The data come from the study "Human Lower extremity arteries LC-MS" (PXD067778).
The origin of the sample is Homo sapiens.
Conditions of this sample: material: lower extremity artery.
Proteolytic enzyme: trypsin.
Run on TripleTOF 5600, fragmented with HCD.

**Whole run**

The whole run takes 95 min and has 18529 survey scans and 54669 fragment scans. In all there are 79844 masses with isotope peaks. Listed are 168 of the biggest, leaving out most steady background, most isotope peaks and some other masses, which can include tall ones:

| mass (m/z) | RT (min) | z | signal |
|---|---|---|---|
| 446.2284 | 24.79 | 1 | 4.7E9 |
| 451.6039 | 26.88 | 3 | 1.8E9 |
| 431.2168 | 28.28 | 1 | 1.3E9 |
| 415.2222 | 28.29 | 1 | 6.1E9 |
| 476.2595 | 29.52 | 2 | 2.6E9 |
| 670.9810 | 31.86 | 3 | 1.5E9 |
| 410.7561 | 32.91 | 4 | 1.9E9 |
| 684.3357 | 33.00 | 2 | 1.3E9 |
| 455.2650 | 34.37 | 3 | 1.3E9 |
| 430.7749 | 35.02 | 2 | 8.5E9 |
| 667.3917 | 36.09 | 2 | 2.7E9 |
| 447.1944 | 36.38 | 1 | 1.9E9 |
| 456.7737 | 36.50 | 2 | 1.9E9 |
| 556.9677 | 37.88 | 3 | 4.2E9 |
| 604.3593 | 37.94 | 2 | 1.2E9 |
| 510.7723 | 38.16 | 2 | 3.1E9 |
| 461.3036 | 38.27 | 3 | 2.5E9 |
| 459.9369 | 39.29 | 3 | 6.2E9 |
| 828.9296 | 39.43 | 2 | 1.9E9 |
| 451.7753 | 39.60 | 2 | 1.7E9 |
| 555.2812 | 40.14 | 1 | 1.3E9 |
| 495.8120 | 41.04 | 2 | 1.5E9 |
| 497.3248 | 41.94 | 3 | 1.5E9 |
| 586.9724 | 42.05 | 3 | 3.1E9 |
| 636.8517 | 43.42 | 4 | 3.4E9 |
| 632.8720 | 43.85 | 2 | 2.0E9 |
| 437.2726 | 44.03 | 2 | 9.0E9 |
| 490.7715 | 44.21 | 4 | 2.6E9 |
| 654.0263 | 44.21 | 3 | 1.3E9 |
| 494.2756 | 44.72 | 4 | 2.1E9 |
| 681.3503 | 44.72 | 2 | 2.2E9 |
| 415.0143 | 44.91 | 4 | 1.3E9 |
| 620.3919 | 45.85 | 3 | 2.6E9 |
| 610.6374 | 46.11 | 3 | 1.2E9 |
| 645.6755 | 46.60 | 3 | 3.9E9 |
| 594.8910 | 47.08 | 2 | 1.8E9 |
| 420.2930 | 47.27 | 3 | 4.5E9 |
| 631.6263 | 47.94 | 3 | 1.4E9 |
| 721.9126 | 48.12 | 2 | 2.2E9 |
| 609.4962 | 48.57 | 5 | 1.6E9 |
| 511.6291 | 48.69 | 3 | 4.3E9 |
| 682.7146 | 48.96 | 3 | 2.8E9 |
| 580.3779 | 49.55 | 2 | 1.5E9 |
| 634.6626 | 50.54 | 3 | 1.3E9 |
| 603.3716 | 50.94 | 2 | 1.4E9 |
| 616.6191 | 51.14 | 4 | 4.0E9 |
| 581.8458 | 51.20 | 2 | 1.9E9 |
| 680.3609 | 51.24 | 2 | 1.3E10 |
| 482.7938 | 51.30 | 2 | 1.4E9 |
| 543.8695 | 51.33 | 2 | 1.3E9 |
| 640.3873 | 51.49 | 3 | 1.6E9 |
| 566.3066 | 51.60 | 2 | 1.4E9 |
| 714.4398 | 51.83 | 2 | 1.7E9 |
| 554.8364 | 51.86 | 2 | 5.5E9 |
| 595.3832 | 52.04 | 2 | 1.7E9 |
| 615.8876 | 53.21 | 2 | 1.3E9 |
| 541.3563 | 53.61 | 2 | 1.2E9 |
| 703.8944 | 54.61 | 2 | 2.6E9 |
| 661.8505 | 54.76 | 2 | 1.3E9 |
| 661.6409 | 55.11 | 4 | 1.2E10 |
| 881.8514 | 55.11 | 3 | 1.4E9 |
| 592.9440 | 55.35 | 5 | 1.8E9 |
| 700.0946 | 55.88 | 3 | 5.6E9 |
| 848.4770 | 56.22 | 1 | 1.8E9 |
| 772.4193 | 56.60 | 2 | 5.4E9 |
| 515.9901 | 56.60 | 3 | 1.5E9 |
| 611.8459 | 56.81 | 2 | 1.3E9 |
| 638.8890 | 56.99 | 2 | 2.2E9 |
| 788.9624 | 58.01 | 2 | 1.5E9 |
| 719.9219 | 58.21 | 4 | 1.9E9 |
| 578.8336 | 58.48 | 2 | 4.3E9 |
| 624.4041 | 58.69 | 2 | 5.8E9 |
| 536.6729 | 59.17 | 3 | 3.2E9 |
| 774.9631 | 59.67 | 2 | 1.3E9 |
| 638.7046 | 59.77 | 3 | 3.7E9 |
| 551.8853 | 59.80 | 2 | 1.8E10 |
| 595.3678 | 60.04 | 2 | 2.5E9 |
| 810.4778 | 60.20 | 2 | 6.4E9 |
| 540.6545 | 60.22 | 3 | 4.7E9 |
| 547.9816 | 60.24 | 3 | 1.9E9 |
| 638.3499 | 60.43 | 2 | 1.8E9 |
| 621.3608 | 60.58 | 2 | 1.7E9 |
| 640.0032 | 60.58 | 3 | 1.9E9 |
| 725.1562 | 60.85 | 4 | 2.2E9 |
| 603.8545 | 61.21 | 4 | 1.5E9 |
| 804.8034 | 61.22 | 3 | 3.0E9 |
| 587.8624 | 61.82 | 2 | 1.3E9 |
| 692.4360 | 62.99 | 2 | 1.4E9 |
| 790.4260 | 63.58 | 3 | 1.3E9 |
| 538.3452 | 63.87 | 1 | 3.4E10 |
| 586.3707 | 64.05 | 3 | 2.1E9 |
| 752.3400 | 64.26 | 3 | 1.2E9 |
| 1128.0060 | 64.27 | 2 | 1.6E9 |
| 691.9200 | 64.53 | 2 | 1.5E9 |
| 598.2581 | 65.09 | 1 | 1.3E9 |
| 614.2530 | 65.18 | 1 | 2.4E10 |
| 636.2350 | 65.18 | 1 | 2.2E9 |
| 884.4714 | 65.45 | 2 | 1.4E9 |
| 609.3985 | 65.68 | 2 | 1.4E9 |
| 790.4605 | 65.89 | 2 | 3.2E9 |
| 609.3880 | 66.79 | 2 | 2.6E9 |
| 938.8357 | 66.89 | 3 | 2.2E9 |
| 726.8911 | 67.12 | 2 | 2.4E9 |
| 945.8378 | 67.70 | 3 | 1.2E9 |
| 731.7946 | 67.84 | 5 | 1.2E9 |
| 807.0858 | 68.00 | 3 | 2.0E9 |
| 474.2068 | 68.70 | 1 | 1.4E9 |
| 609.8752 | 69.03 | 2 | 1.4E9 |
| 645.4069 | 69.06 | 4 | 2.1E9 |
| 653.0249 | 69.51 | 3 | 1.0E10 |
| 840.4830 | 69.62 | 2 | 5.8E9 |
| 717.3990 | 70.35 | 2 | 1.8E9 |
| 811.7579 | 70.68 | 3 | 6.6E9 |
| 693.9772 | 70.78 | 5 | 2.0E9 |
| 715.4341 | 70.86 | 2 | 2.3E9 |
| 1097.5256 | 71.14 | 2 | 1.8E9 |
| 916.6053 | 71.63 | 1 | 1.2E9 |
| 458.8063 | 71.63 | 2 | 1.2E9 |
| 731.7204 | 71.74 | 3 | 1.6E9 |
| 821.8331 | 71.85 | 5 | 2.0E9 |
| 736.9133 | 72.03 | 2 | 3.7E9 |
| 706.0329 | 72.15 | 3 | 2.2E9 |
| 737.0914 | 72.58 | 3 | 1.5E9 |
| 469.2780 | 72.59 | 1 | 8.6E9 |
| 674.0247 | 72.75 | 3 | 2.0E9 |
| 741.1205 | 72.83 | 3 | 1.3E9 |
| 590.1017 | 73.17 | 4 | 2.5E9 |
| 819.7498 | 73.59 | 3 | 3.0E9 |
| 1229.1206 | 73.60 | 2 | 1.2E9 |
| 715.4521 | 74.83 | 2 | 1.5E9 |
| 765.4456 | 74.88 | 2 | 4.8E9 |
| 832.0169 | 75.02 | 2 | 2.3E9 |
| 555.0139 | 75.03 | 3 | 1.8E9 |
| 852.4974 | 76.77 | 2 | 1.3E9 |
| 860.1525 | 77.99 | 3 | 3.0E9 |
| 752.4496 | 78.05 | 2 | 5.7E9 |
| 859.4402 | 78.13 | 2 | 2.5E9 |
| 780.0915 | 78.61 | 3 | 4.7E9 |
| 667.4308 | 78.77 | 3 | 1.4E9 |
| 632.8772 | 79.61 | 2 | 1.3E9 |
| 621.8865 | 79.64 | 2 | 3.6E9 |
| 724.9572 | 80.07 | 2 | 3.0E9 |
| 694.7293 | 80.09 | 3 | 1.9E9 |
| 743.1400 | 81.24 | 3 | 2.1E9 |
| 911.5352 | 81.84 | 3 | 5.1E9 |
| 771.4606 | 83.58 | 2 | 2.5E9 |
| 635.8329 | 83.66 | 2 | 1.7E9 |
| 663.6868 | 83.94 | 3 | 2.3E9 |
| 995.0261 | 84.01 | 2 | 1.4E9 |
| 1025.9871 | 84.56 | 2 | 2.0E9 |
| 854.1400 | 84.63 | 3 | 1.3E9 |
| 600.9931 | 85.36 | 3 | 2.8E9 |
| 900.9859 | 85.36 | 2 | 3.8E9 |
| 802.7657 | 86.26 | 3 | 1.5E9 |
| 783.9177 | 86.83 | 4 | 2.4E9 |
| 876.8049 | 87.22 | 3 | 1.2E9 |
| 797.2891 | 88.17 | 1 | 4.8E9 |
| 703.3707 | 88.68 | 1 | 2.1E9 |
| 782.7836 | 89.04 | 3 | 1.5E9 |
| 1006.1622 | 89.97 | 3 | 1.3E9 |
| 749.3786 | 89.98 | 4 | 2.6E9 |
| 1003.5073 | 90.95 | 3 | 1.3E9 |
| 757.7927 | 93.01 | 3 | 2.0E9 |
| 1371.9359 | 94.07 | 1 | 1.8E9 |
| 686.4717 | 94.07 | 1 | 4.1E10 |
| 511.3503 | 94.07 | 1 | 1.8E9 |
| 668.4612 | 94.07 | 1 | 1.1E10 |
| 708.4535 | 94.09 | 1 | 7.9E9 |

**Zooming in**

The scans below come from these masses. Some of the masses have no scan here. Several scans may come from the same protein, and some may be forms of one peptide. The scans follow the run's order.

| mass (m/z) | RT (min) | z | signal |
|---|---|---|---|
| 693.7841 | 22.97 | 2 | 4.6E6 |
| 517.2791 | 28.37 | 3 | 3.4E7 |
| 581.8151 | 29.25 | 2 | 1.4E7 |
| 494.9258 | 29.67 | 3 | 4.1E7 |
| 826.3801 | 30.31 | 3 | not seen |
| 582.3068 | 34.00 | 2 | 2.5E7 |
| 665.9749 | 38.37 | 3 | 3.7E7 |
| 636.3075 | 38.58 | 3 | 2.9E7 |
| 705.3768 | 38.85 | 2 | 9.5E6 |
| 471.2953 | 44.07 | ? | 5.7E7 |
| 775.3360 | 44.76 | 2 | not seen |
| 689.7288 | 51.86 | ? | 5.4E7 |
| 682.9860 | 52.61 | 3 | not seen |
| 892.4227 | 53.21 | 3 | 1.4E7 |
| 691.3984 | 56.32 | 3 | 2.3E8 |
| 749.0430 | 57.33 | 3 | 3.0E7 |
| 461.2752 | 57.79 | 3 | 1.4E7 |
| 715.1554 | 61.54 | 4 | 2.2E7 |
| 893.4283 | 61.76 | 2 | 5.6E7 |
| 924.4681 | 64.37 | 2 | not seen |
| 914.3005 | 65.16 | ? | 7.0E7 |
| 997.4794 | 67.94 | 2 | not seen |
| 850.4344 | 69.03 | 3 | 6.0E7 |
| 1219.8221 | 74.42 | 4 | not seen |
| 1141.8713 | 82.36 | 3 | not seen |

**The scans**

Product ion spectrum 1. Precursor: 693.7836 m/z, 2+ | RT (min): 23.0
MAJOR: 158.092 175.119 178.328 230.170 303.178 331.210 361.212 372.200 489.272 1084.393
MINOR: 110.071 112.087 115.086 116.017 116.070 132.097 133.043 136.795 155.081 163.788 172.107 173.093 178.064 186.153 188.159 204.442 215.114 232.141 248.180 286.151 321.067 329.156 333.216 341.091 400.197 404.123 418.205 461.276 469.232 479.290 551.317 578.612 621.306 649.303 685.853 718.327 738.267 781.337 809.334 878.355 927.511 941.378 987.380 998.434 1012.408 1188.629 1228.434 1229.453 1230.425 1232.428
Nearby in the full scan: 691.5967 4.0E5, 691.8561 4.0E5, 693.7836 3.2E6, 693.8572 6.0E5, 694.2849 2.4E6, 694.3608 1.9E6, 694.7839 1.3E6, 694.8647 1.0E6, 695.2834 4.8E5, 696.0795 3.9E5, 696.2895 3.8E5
Rank 1: (+229.16)-MQC(+57.02)C(+57.02)C(+57.02)DAGR
Reliability: 0.99
Source protein: Fibrillin-1 (FBN1, P35555)
Marked peaks: 175.119 = y1; 232.141 = y2; 303.178 = y3; 418.205 = y4; 738.267 = y6; 361.212 = b1; 489.272 = b2; 649.303 = b3; 809.334 = b4; 1084.393 = b6; 158.092 = y1-NH3; 215.114 = y2-NH3; 286.151 = y3-NH3; 400.197 = y4-H2O; 333.216 = a1; 461.276 = a2; 621.306 = a3; 781.337 = a4; 321.067 = internal-C(+57.02)C(+57.02); 404.123 = internal-C(+57.02)DAG; 112.087 = immonium R-NH3; 133.043 = immonium C(cam); 230.170 = cleaved tag

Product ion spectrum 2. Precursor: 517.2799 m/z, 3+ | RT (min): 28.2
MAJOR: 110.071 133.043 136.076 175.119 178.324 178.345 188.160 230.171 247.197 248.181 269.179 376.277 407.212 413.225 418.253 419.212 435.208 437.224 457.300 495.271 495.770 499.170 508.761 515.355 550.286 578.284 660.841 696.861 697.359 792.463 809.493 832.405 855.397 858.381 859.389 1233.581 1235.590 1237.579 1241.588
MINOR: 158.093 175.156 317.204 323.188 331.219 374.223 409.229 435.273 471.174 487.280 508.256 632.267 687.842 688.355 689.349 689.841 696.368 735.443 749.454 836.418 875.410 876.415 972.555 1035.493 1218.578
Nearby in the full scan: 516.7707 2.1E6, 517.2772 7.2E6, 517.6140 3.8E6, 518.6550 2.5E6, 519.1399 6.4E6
Rank 1: (+229.16)-STC(+57.02)YGGYK(+229.16)R
Reliability: 0.99
Source protein: Fibrillin-1 (FBN1, P35555)
Marked peaks: 175.119 = y1; 809.493 = y5; 972.555 = y6; 317.204 = b1; 418.253 = b2; 578.284 = b3; 855.397 = b6; 688.355 = b8++; 158.093 = y1-NH3; 515.355 = y2-NH3; 735.443 = y4-NH3; 792.463 = y5-NH3; 550.286 = a3; 133.043 = immonium C(cam); 136.076 = immonium Y; 230.171 = cleaved tag

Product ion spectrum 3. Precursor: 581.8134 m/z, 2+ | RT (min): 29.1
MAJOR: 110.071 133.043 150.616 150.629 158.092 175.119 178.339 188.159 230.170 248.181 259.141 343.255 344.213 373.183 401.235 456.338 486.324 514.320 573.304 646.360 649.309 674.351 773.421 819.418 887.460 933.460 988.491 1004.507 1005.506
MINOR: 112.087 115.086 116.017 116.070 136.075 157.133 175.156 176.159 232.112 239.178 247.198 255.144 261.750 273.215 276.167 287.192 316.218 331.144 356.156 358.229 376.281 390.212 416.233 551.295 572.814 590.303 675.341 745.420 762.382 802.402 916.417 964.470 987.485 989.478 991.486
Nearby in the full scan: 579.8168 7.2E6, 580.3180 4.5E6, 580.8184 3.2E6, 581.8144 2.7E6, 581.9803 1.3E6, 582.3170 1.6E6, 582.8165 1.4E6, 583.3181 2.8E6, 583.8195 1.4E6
Rank 1: (+229.16)-NGLC(+57.02)VNTR
Reliability: 0.99
Source protein: Fibrillin-1 (FBN1, P35555)
Marked peaks: 175.119 = y1; 276.167 = y2; 390.212 = y3; 649.309 = y5; 762.382 = y6; 819.418 = y7; 344.213 = b1; 401.235 = b2; 514.320 = b3; 674.351 = b4; 773.421 = b5; 887.460 = b6; 158.092 = y1-NH3; 259.141 = y2-NH3; 373.183 = y3-NH3; 802.402 = y7-NH3; 316.218 = a1; 486.324 = a3; 646.360 = a4; 745.420 = a5; 572.814 = precursor-H2O++; 573.304 = precursor-NH3++; 331.144 = internal-GLC(+57.02); 112.087 = immonium R-NH3; 133.043 = immonium C(cam); 230.170 = cleaved tag

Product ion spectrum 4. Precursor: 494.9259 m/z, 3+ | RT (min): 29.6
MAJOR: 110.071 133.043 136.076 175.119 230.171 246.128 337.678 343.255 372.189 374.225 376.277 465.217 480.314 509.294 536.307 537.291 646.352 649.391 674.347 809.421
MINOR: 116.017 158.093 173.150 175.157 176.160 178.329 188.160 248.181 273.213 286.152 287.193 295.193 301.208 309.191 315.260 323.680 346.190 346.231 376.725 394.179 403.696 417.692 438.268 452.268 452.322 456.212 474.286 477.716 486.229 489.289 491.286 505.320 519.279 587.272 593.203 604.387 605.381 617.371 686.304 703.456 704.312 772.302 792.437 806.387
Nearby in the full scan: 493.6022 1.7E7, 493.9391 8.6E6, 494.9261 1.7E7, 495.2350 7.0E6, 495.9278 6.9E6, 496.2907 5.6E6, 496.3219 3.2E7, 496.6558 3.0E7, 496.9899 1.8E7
Rank 1: (+229.16)-GSYHC(+57.02)IC(+57.02)K(+229.16)
Reliability: 0.99
Source protein: Fibrillin-1 (FBN1, P35555)
Marked peaks: 376.277 = y1; 536.307 = y2; 649.391 = y3; 809.421 = y4; 287.193 = b1; 374.225 = b2; 537.291 = b3; 674.347 = b4; 337.678 = b4++; 417.692 = b5++; 519.279 = b3-H2O; 346.231 = a2; 509.294 = a3; 646.352 = a4; 110.071 = immonium H; 133.043 = immonium C(cam); 136.076 = immonium Y; 230.171 = cleaved tag

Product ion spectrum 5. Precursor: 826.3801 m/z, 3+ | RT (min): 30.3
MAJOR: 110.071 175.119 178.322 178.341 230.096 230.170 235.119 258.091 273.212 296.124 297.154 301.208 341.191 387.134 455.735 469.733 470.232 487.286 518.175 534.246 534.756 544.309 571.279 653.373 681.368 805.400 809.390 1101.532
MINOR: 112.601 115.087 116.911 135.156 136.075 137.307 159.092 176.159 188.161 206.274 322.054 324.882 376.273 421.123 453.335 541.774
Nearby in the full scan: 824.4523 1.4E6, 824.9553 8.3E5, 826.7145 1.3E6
Rank 1: (+229.16)-AWGHPC(+57.02)EMC(+57.02)PAQPHPC(+57.02)RR isolated at M+1
Reliability: 0.90
Source protein: Fibrillin-1 (FBN1, P35555)
Marked peaks: 175.119 = y1; 301.208 = b1; 487.286 = b2; 544.309 = b3; 681.368 = b4; 341.191 = b4++; 469.733 = b6++; 534.246 = b7++; 571.279 = y4-NH3; 805.400 = y6-NH3; 1101.532 = y9-NH3; 273.212 = a1; 653.373 = a4; 297.154 = internal-PAQ; 387.134 = internal-PC(+57.02)E; 421.123 = internal-C(+57.02)EM; 518.175 = internal-PC(+57.02)EM; 110.071 = immonium H; 159.092 = immonium W; 230.170 = cleaved tag; 470.232 = b6++ isotope

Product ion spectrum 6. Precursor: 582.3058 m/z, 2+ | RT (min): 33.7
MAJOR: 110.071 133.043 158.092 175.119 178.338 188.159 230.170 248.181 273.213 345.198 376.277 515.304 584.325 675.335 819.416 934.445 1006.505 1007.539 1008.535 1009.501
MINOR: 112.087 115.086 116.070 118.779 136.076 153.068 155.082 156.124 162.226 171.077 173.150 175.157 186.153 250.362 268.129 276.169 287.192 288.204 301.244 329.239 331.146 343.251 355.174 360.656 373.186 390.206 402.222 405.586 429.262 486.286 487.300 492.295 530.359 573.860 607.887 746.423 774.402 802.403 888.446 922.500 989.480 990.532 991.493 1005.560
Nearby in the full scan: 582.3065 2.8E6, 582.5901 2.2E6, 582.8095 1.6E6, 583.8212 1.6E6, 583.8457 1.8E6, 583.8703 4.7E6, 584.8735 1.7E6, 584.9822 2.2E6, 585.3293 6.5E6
Compared with scan 3, the neutral mass is about 0.98 Da heavier. Recurring here: that scan's y1, y2, y3 and y7. Moved by the same mass: scan 3's b1 to 345.198, b2 to 402.222, b3 to 515.304, b4 to 675.335, b5 to 774.402.
Rank 1: (+229.16)-N(+0.98)GLC(+57.02)VNTR
Reliability: 0.99
Source protein: Fibrillin-1 (FBN1, P35555)
Marked peaks: 175.119 = y1; 276.169 = y2; 390.206 = y3; 819.416 = y7; 345.198 = b1; 402.222 = b2; 515.304 = b3; 675.335 = b4; 774.402 = b5; 888.446 = b6; 158.092 = y1-NH3; 373.186 = y3-NH3; 331.146 = internal-GLC(+57.02); 112.087 = immonium R-NH3; 133.043 = immonium C(cam); 230.170 = cleaved tag

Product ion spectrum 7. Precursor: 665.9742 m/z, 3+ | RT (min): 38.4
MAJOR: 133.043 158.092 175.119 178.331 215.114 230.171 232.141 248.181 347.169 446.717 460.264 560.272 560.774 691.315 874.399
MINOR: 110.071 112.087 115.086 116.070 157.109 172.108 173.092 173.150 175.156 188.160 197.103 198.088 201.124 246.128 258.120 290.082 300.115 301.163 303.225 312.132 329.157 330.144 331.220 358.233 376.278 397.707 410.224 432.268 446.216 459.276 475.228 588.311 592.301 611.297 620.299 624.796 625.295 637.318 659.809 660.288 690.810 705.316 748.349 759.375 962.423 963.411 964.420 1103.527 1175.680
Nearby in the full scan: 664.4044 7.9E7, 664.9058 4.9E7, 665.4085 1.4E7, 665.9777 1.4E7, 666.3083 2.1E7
Rank 1: (+229.16)-TEC(+57.02)RDIDEC(+57.02)LQN(+0.98)GR
Reliability: 0.99
Source protein: Fibrillin-1 (FBN1, P35555)
Marked peaks: 175.119 = y1; 232.141 = y2; 347.169 = y3; 475.228 = y4; 588.311 = y5; 748.349 = y6; 331.220 = b1; 460.264 = b2; 620.299 = b3; 446.216 = b5++; 560.272 = b7++; 624.796 = b8++; 157.109 = y1-H2O; 158.092 = y1-NH3; 215.114 = y2-NH3; 329.157 = y3-H2O; 330.144 = y3-NH3; 759.375 = b4-NH3; 874.399 = b5-NH3; 303.225 = a1; 432.268 = a2; 592.301 = a3; 290.082 = internal-EC(+57.02); 112.087 = immonium R-NH3; 133.043 = immonium C(cam); 230.171 = cleaved tag; 560.774 = b7++ isotope; 625.295 = b8++ isotope

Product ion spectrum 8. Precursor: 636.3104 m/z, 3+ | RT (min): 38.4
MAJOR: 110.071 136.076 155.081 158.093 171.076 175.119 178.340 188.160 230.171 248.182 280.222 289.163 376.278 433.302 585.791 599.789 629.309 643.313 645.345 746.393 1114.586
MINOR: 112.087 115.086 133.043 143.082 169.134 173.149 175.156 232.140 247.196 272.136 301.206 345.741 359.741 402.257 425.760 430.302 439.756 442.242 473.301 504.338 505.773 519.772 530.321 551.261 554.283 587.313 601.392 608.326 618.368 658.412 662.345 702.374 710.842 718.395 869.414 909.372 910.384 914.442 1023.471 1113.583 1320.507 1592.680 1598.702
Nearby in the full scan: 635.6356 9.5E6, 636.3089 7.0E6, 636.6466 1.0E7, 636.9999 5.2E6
Rank 1: (+229.16)-K(+229.16)MC(+57.02)C(+57.02)C(+57.02)SYNIGR
Reliability: 0.99
Source protein: Fibrillin-1 (FBN1, P35555)
Marked peaks: 175.119 = y1; 232.140 = y2; 1320.507 = y10; 359.741 = b2++; 439.756 = b3++; 519.772 = b4++; 599.789 = b5++; 158.093 = y1-NH3; 442.242 = y4-NH3; 112.087 = immonium R-NH3; 133.043 = immonium C(cam); 136.076 = immonium Y; 230.171 = cleaved tag

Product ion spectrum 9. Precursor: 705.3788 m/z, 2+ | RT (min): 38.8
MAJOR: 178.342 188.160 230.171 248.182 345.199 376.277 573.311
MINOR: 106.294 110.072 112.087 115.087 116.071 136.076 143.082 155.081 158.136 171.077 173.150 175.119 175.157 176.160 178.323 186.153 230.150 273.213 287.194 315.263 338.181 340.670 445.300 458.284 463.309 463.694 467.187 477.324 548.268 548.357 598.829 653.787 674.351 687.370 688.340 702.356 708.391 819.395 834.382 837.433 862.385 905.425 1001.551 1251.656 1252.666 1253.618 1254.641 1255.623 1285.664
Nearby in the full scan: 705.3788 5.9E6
Rank 1: (+229.16)-DLDEC(+57.02)ATK(+229.16)
Reliability: 0.90
Source protein: Fibrillin-1 (FBN1, P35555)
Marked peaks: 376.277 = y1; 477.324 = y2; 548.357 = y3; 708.391 = y4; 837.433 = y5; 345.199 = b1; 458.284 = b2; 573.311 = b3; 702.356 = b4; 862.385 = b5; 230.171 = cleaved tag

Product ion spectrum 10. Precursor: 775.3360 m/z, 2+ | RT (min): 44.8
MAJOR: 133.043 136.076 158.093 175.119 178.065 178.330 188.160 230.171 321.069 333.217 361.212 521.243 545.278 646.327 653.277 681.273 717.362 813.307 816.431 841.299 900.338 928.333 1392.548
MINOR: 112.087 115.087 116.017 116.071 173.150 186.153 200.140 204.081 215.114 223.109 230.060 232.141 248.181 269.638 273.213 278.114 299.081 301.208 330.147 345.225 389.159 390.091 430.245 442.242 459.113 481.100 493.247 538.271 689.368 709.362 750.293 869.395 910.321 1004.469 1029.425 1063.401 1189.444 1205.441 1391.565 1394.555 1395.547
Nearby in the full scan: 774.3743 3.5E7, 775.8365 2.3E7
Rank 1: (+229.16)-MC(+57.02)C(+57.02)C(+57.02)SYNIGR
Reliability: 0.99
Source protein: Fibrillin-1 (FBN1, P35555)
Marked peaks: 175.119 = y1; 232.141 = y2; 345.225 = y3; 709.362 = y6; 869.395 = y7; 1029.425 = y8; 1189.444 = y9; 361.212 = b1; 521.243 = b2; 681.273 = b3; 841.299 = b4; 928.333 = b5; 1205.441 = b7; 158.093 = y1-NH3; 215.114 = y2-NH3; 442.242 = y4-NH3; 910.321 = b5-H2O; 333.217 = a1; 493.247 = a2; 653.277 = a3; 813.307 = a4; 900.338 = a5; 481.100 = internal-C(+57.02)C(+57.02)C(+57.02); 112.087 = immonium R-NH3; 133.043 = immonium C(cam); 136.076 = immonium Y; 230.171 = cleaved tag
Likely co-fragmented peptide: (+229.16)-AEDTAVYYC(+57.02)AR [z=2] - 545.278 = b3; 646.327 = b4; 717.362 = b5; 816.431 = b6

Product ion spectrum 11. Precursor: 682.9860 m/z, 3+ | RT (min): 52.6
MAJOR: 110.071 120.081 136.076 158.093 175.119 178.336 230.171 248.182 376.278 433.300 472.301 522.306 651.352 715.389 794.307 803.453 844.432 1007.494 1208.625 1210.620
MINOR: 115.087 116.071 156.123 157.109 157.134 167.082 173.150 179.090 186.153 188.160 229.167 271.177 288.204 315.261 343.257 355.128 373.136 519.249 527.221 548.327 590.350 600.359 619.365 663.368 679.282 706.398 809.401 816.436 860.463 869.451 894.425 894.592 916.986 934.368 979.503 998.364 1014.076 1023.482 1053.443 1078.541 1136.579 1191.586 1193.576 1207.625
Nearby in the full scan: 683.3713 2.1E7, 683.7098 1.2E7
Rank 1: (+229.16)-C(+57.02)EC(+57.02)DM(+15.99)GFVPSADGK(+229.16)
Reliability: 0.99
Source protein: Fibrillin-1 (FBN1, P35555)
Marked peaks: 376.278 = y1; 433.300 = y2; 548.327 = y3; 619.365 = y4; 706.398 = y5; 803.453 = y6; 519.249 = b2; 679.282 = b3; 794.307 = b4; 998.364 = b6; 934.368 = b6-CH4SO; 120.081 = immonium F; 230.171 = cleaved tag
Likely co-fragmented peptide: (+229.16)-LEQDEYALR [z=2] - 175.119 = y1; 288.204 = y2; 472.301 = b2; 522.306 = y4; 600.359 = b3; 651.352 = y5; 715.389 = b4; 844.432 = b5; 1007.494 = b6; 1023.482 = y8

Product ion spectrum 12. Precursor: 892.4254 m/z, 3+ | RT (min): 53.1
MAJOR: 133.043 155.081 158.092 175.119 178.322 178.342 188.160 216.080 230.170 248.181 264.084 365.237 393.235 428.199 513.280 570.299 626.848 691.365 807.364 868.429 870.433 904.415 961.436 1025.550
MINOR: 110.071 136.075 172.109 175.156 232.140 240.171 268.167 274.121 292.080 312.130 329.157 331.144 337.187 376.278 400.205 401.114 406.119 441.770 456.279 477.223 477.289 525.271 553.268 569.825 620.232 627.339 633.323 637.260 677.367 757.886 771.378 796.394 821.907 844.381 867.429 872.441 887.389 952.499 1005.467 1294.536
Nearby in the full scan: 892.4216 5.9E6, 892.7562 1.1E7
Rank 1: (+229.16)-YC(+57.02)K(+229.16)DINEC(+57.02)ETPGIC(+57.02)MNGR
Reliability: 0.99
Source protein: Fibrillin-1 (FBN1, P35555)
Marked peaks: 175.119 = y1; 232.140 = y2; 477.223 = y4; 637.260 = y5; 807.364 = y7; 904.415 = y8; 1005.467 = y9; 1294.536 = y11; 393.235 = b1; 553.268 = b2; 1025.550 = b4; 513.280 = b4++; 569.825 = b5++; 626.848 = b6++; 691.365 = b7++; 771.378 = b8++; 158.092 = y1-NH3; 329.157 = y3-NH3; 620.232 = y5-NH3; 887.389 = y8-NH3; 365.237 = a1; 525.271 = a2; 268.167 = internal-PGI; 331.144 = internal-GIC(+57.02); 428.199 = internal-PGIC(+57.02); 633.323 = internal-C(+57.02)K(+229.16)D; 133.043 = immonium C(cam); 136.075 = immonium Y; 230.170 = cleaved tag

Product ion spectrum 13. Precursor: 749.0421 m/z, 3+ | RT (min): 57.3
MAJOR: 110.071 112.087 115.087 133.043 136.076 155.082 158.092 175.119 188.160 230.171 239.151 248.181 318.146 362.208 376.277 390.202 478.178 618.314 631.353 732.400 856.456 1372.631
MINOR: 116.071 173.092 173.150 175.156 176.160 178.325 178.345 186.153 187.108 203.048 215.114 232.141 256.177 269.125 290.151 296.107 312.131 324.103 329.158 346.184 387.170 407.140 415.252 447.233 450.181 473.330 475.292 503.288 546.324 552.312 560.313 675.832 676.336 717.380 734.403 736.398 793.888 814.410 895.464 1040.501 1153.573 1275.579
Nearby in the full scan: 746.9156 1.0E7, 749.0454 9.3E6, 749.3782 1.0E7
Rank 1: (+229.16)-C(+57.02)IDVRPGYC(+57.02)YTALTNGR
Reliability: 0.99
Source protein: Fibrillin-1 (FBN1, P35555)
Marked peaks: 175.119 = y1; 232.141 = y2; 346.184 = y3; 447.233 = y4; 560.313 = y5; 631.353 = y6; 732.400 = y7; 895.464 = y8; 1275.579 = y11; 1372.631 = y12; 814.410 = y14++; 390.202 = b1; 503.288 = b2; 618.314 = b3; 717.380 = b4; 675.832 = b9++; 158.092 = y1-NH3; 215.114 = y2-NH3; 329.158 = y3-NH3; 856.456 = b5-NH3; 362.208 = a1; 475.292 = a2; 155.082 = internal-PG; 173.092 = internal-TA; 256.177 = internal-VR; 296.107 = internal-YC(+57.02)-CO; 318.146 = internal-PGY; 324.103 = internal-YC(+57.02); 478.178 = internal-PGYC(+57.02); 112.087 = immonium R-NH3; 133.043 = immonium C(cam); 136.076 = immonium Y; 230.171 = cleaved tag; 676.336 = b9++ isotope

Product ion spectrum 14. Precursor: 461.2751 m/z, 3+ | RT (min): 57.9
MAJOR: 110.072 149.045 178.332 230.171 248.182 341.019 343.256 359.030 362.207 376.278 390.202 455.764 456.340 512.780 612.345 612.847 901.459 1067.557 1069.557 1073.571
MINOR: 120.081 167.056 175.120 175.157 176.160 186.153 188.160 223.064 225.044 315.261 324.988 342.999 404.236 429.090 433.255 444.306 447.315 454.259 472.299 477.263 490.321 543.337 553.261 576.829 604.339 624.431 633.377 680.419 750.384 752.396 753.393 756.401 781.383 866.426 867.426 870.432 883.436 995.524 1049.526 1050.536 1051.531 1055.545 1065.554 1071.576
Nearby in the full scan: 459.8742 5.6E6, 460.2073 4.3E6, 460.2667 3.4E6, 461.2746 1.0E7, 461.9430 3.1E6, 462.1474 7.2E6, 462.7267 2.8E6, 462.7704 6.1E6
Rank 1: (+229.16)-LNHALC(+57.02)LRR
Reliability: 0.90
Source protein: Toll-like receptor 3 (TLR3, O15455)
Marked peaks: 175.120 = y1; 444.306 = y3; 604.339 = y4; 343.256 = b1; 315.261 = a1; 110.072 = immonium H; 230.171 = cleaved tag

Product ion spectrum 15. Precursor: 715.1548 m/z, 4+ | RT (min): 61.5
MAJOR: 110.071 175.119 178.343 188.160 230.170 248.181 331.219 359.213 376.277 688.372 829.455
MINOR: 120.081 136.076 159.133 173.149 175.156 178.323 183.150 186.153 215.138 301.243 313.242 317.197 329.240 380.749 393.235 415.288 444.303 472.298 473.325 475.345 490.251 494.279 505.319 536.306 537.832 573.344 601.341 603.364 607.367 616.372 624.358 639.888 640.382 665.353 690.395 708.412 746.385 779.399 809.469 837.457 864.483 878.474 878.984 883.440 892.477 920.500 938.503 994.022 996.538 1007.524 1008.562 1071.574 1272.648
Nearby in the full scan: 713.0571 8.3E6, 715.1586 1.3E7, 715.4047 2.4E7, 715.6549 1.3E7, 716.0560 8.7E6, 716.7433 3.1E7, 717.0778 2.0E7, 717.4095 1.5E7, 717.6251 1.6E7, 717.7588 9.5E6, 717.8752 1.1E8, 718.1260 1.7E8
Rank 1: (+229.16)-EITN(+0.98)GK(+229.16)PFFK(+229.16)DINEC(+57.02)K(+229.16)
Reliability: 0.98
Source protein: Fibrillin-1 (FBN1, P35555)
Marked peaks: 376.277 = y1; 536.306 = y2; 665.353 = y3; 779.399 = y4; 892.477 = y5; 878.474 = y10++; 359.213 = b1; 472.298 = b2; 573.344 = b3; 688.372 = b4; 331.219 = a1; 444.303 = a2; 864.483 = internal-PFFK(+229.16)D; 120.081 = immonium F; 230.170 = cleaved tag

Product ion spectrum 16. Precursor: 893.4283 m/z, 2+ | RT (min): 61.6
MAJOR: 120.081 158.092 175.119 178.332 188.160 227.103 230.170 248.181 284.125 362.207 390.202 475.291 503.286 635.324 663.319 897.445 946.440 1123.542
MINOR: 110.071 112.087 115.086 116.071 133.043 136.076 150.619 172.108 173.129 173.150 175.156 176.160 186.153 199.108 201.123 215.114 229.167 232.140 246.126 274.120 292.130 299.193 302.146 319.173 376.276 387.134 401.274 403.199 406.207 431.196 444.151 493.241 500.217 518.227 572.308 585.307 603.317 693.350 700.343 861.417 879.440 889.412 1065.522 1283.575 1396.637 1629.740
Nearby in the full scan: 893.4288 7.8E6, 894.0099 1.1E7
Rank 1: (+229.16)-C(+57.02)LC(+57.02)PEGFSLSSSGR
Reliability: 0.99
Source protein: Fibrillin-1 (FBN1, P35555)
Marked peaks: 175.119 = y1; 232.140 = y2; 319.173 = y3; 406.207 = y4; 493.241 = y5; 693.350 = y7; 897.445 = y9; 1123.542 = y11; 1283.575 = y12; 390.202 = b1; 503.286 = b2; 663.319 = b3; 889.412 = b5; 946.440 = b6; 158.092 = y1-NH3; 215.114 = y2-NH3; 302.146 = y3-NH3; 879.440 = y9-H2O; 362.207 = a1; 475.291 = a2; 635.324 = a3; 861.417 = a5; 173.129 = internal-SL-CO; 199.108 = internal-PE-CO; 201.123 = internal-SL; 227.103 = internal-PE; 246.126 = internal-LC(+57.02)-CO; 274.120 = internal-LC(+57.02); 284.125 = internal-PEG; 292.130 = internal-GFS; 387.134 = internal-C(+57.02)PE; 431.196 = internal-PEGF; 500.217 = internal-LC(+57.02)PE; 518.227 = internal-PEGFS; 112.087 = immonium R-NH3; 120.081 = immonium F; 133.043 = immonium C(cam); 230.170 = cleaved tag

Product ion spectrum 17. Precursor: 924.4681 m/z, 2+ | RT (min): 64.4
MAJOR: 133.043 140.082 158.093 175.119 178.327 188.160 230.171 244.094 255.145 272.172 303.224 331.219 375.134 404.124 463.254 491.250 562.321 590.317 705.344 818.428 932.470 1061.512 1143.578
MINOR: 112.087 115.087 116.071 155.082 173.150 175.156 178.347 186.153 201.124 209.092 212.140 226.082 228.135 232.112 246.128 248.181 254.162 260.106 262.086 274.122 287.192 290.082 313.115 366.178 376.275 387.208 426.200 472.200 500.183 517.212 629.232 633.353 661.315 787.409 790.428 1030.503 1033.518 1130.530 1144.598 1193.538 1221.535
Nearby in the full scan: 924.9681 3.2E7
Rank 1: (+229.16)-TC(+57.02)VDINEC(+57.02)LLEPR
Reliability: 0.99
Source protein: Fibrillin-1 (FBN1, P35555)
Marked peaks: 175.119 = y1; 272.172 = y2; 787.409 = y6; 1030.503 = y8; 1143.578 = y9; 331.219 = b1; 491.250 = b2; 590.317 = b3; 705.344 = b4; 818.428 = b5; 932.470 = b6; 1061.512 = b7; 1221.535 = b8; 158.093 = y1-NH3; 254.162 = y2-H2O; 255.145 = y2-NH3; 303.224 = a1; 463.254 = a2; 562.321 = a3; 790.428 = a5; 1033.518 = a7; 226.082 = internal-NE-H2O; 228.135 = internal-IN; 232.112 = internal-C(+57.02)V-CO; 244.094 = internal-NE; 246.128 = internal-C(+57.02)L-CO; 260.106 = internal-C(+57.02)V; 262.086 = internal-EC(+57.02)-CO; 274.122 = internal-C(+57.02)L; 290.082 = internal-EC(+57.02); 375.134 = internal-C(+57.02)VD; 387.208 = internal-C(+57.02)LL; 404.124 = internal-NEC(+57.02); 472.200 = internal-DINE; 112.087 = immonium R-NH3; 133.043 = immonium C(cam); 230.171 = cleaved tag

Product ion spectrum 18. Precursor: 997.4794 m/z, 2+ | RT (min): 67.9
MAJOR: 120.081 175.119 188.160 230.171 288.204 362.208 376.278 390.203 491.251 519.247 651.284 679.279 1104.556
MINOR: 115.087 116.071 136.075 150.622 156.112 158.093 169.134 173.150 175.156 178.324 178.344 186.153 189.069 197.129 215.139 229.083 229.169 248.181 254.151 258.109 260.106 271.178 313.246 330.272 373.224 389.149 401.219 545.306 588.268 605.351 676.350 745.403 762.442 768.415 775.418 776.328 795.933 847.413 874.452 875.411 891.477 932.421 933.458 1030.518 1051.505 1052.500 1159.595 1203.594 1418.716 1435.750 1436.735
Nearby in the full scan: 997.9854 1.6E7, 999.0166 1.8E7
Rank 1: (+229.16)-C(+57.02)EC(+57.02)PVGFFYNDK(+229.16)
Reliability: 0.99
Source protein: Fibrillin-1 (FBN1, P35555)
Marked peaks: 376.278 = y1; 605.351 = y3; 768.415 = y4; 390.203 = b1; 519.247 = b2; 679.279 = b3; 776.328 = b4; 875.411 = b5; 932.421 = b6; 362.208 = a1; 491.251 = a2; 651.284 = a3; 254.151 = internal-PVG; 401.219 = internal-PVGF; 120.081 = immonium F; 136.075 = immonium Y; 230.171 = cleaved tag

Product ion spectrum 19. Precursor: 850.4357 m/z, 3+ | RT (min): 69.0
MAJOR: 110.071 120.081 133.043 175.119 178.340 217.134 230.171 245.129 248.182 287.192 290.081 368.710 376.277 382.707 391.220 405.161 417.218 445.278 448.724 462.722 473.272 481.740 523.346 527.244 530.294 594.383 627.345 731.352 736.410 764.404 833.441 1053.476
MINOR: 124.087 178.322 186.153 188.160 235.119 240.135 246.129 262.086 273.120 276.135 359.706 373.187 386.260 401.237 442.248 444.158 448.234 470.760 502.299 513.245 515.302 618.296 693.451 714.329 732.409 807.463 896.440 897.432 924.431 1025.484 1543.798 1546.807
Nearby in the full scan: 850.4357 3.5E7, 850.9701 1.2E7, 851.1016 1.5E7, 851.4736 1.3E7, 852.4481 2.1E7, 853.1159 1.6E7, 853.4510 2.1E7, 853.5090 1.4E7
Rank 1: (+229.16)-GWGPHC(+57.02)EIC(+57.02)PFQGTVAFK(+229.16)
Reliability: 0.99
Source protein: Fibrillin-1 (FBN1, P35555)
Marked peaks: 376.277 = y1; 523.346 = y2; 594.383 = y3; 693.451 = y4; 287.192 = b1; 473.272 = b2; 530.294 = b3; 627.345 = b4; 764.404 = b5; 382.707 = b5++; 924.431 = b6; 462.722 = b6++; 1053.476 = b7; 527.244 = b7++; 445.278 = a2; 502.299 = a3; 736.410 = a5; 896.440 = a6; 1025.484 = a7; 217.134 = internal-PF-CO; 235.119 = internal-PH; 245.129 = internal-PF; 262.086 = internal-C(+57.02)E-CO; 276.135 = internal-FQ; 290.081 = internal-C(+57.02)E; 373.187 = internal-PFQ; 405.161 = internal-C(+57.02)PF; 110.071 = immonium H; 120.081 = immonium F; 133.043 = immonium C(cam); 230.171 = cleaved tag

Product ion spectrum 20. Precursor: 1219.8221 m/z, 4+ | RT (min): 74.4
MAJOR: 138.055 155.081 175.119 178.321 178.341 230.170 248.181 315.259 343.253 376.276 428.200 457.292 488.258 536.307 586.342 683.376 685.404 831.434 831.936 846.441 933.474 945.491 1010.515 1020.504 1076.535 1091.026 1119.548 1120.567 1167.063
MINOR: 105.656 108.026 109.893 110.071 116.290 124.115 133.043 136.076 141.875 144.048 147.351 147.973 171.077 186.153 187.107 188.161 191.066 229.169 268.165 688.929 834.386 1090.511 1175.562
Rank 1: (+229.16)-LNEVSQK(+229.16)C(+57.02)EDIDEC(+57.02)STIPGIC(+57.02)EGGEC(+57.02)TNTVSSYFC(+57.02)K(+229.16) isolated at M+2
Reliability: 0.80
Alternatives: (+229.16)-LNEVSQK(+229.16)C(+57.02)EDIDEC(+57.02)STIPGIC(+57.02)EGGEC(+57.02)TN(+0.98)TVSSYFC(+57.02)K(+229.16) isolated at M+1, 0.10
Source protein: Fibrillin-1 (FBN1, P35555)
Marked peaks, taking the likeliest candidate: 376.276 = y1; 536.307 = y2; 683.376 = y3; 846.441 = y4; 933.474 = y5; 1020.504 = y6; 343.253 = b1; 586.342 = b3; 685.404 = b4; 831.434 = b10++; 945.491 = b12++; 1175.562 = b16-NH3++; 315.259 = a1; 268.165 = internal-IPG; 428.200 = internal-PGIC(+57.02); 133.043 = immonium C(cam); 136.076 = immonium Y; 230.170 = cleaved tag; 831.936 = b10++ isotope

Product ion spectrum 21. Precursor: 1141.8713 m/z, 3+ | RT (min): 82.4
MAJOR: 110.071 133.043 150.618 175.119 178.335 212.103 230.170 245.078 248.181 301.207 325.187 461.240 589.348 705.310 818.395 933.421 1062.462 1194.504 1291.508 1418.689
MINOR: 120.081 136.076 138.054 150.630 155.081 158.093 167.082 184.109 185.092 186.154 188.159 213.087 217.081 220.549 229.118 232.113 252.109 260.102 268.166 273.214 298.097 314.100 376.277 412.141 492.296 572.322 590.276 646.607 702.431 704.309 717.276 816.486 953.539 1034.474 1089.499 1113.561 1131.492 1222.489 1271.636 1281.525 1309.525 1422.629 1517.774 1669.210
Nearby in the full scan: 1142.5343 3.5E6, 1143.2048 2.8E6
Rank 1: (+229.16)-AC(+57.02)EDIDEC(+57.02)SLPNIC(+57.02)VFGTC(+57.02)HNLPGLFR
Reliability: 0.99
Source protein: Fibrillin-1 (FBN1, P35555)
Marked peaks: 175.119 = y1; 492.296 = y4; 589.348 = y5; 702.431 = y6; 816.486 = y7; 953.539 = y8; 1113.561 = y9; 1271.636 = y11; 1418.689 = y12; 1517.774 = y13; 301.207 = b1; 461.240 = b2; 590.276 = b3; 705.310 = b4; 818.395 = b5; 933.421 = b6; 1062.462 = b7; 1222.489 = b8; 1309.525 = b9; 1422.629 = b10; 158.093 = y1-NH3; 572.322 = y5-NH3; 1291.508 = b9-H2O; 273.214 = a1; 1034.474 = a7; 1194.504 = a8; 1281.525 = a9; 155.081 = internal-PG; 184.109 = internal-PN-CO; 212.103 = internal-PN; 217.081 = internal-ED-CO; 229.118 = internal-DI; 245.078 = internal-ED; 252.109 = internal-HN; 268.166 = internal-LPG; 298.097 = internal-C(+57.02)H; 325.187 = internal-LPN; 412.141 = internal-C(+57.02)HN; 110.071 = immonium H; 120.081 = immonium F; 133.043 = immonium C(cam); 230.170 = cleaved tag

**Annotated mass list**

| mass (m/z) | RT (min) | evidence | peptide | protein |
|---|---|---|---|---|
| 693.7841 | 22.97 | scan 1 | (+229.16)-MQC(+57.02)C(+57.02)C(+57.02)DAGR | FBN1 |
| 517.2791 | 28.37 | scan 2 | (+229.16)-STC(+57.02)YGGYK(+229.16)R | FBN1 |
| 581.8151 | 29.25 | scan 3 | (+229.16)-NGLC(+57.02)VNTR | FBN1 |
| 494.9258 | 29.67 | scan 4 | (+229.16)-GSYHC(+57.02)IC(+57.02)K(+229.16) | FBN1 |
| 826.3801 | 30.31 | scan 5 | (+229.16)-AWGHPC(+57.02)EMC(+57.02)PAQPHPC(+57.02)RR isolated at M+1 | FBN1 |
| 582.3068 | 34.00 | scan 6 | (+229.16)-N(+0.98)GLC(+57.02)VNTR | FBN1 |
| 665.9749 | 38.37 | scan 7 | (+229.16)-TEC(+57.02)RDIDEC(+57.02)LQN(+0.98)GR | FBN1 |
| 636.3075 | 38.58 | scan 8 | (+229.16)-K(+229.16)MC(+57.02)C(+57.02)C(+57.02)SYNIGR | FBN1 |
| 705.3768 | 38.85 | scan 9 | (+229.16)-DLDEC(+57.02)ATK(+229.16) | FBN1 |
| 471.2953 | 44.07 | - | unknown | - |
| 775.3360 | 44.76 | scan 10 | (+229.16)-MC(+57.02)C(+57.02)C(+57.02)SYNIGR | FBN1 |
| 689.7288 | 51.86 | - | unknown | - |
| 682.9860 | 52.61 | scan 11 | (+229.16)-C(+57.02)EC(+57.02)DM(+15.99)GFVPSADGK(+229.16) | FBN1 |
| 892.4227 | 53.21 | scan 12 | (+229.16)-YC(+57.02)K(+229.16)DINEC(+57.02)ETPGIC(+57.02)MNGR | FBN1 |
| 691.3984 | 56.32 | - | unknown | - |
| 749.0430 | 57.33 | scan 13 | (+229.16)-C(+57.02)IDVRPGYC(+57.02)YTALTNGR | FBN1 |
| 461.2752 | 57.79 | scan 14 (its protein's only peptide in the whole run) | (+229.16)-LNHALC(+57.02)LRR | TLR3 (rests on one peptide) |
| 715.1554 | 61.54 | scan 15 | (+229.16)-EITN(+0.98)GK(+229.16)PFFK(+229.16)DINEC(+57.02)K(+229.16) | FBN1 |
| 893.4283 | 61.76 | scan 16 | (+229.16)-C(+57.02)LC(+57.02)PEGFSLSSSGR | FBN1 |
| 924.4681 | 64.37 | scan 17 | (+229.16)-TC(+57.02)VDINEC(+57.02)LLEPR | FBN1 |
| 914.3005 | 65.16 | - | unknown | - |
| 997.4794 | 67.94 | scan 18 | (+229.16)-C(+57.02)EC(+57.02)PVGFFYNDK(+229.16) | FBN1 |
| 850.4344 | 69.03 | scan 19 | (+229.16)-GWGPHC(+57.02)EIC(+57.02)PFQGTVAFK(+229.16) | FBN1 |
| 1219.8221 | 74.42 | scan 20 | (+229.16)-LNEVSQK(+229.16)C(+57.02)EDIDEC(+57.02)STIPGIC(+57.02)EGGEC(+57.02)TNTVSSYFC(+57.02)K(+229.16) isolated at M+2 (uncertain) | FBN1 |
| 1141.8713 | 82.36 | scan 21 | (+229.16)-AC(+57.02)EDIDEC(+57.02)SLPNIC(+57.02)VFGTC(+57.02)HNLPGLFR | FBN1 |

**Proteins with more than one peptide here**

- Scans 1, 2, 3, 4, 5, 6, 7, 8, 9, 10, 11, 12, 13, 15, 16, 17, 18, 19, 20 and 21: 19 peptides of Fibrillin-1 (FBN1, P35555). These scans cover residues 216-233, 279-314, 328-344, 356-364, 526-539, 610-627, 659-667, 923-930, 1018-1033, 1429-1469, 1717-1727, 1791-1802, 1970-1982, 2038-2051, 2370-2387, 2423-2430 and 2485-2492 of its 2871 residues.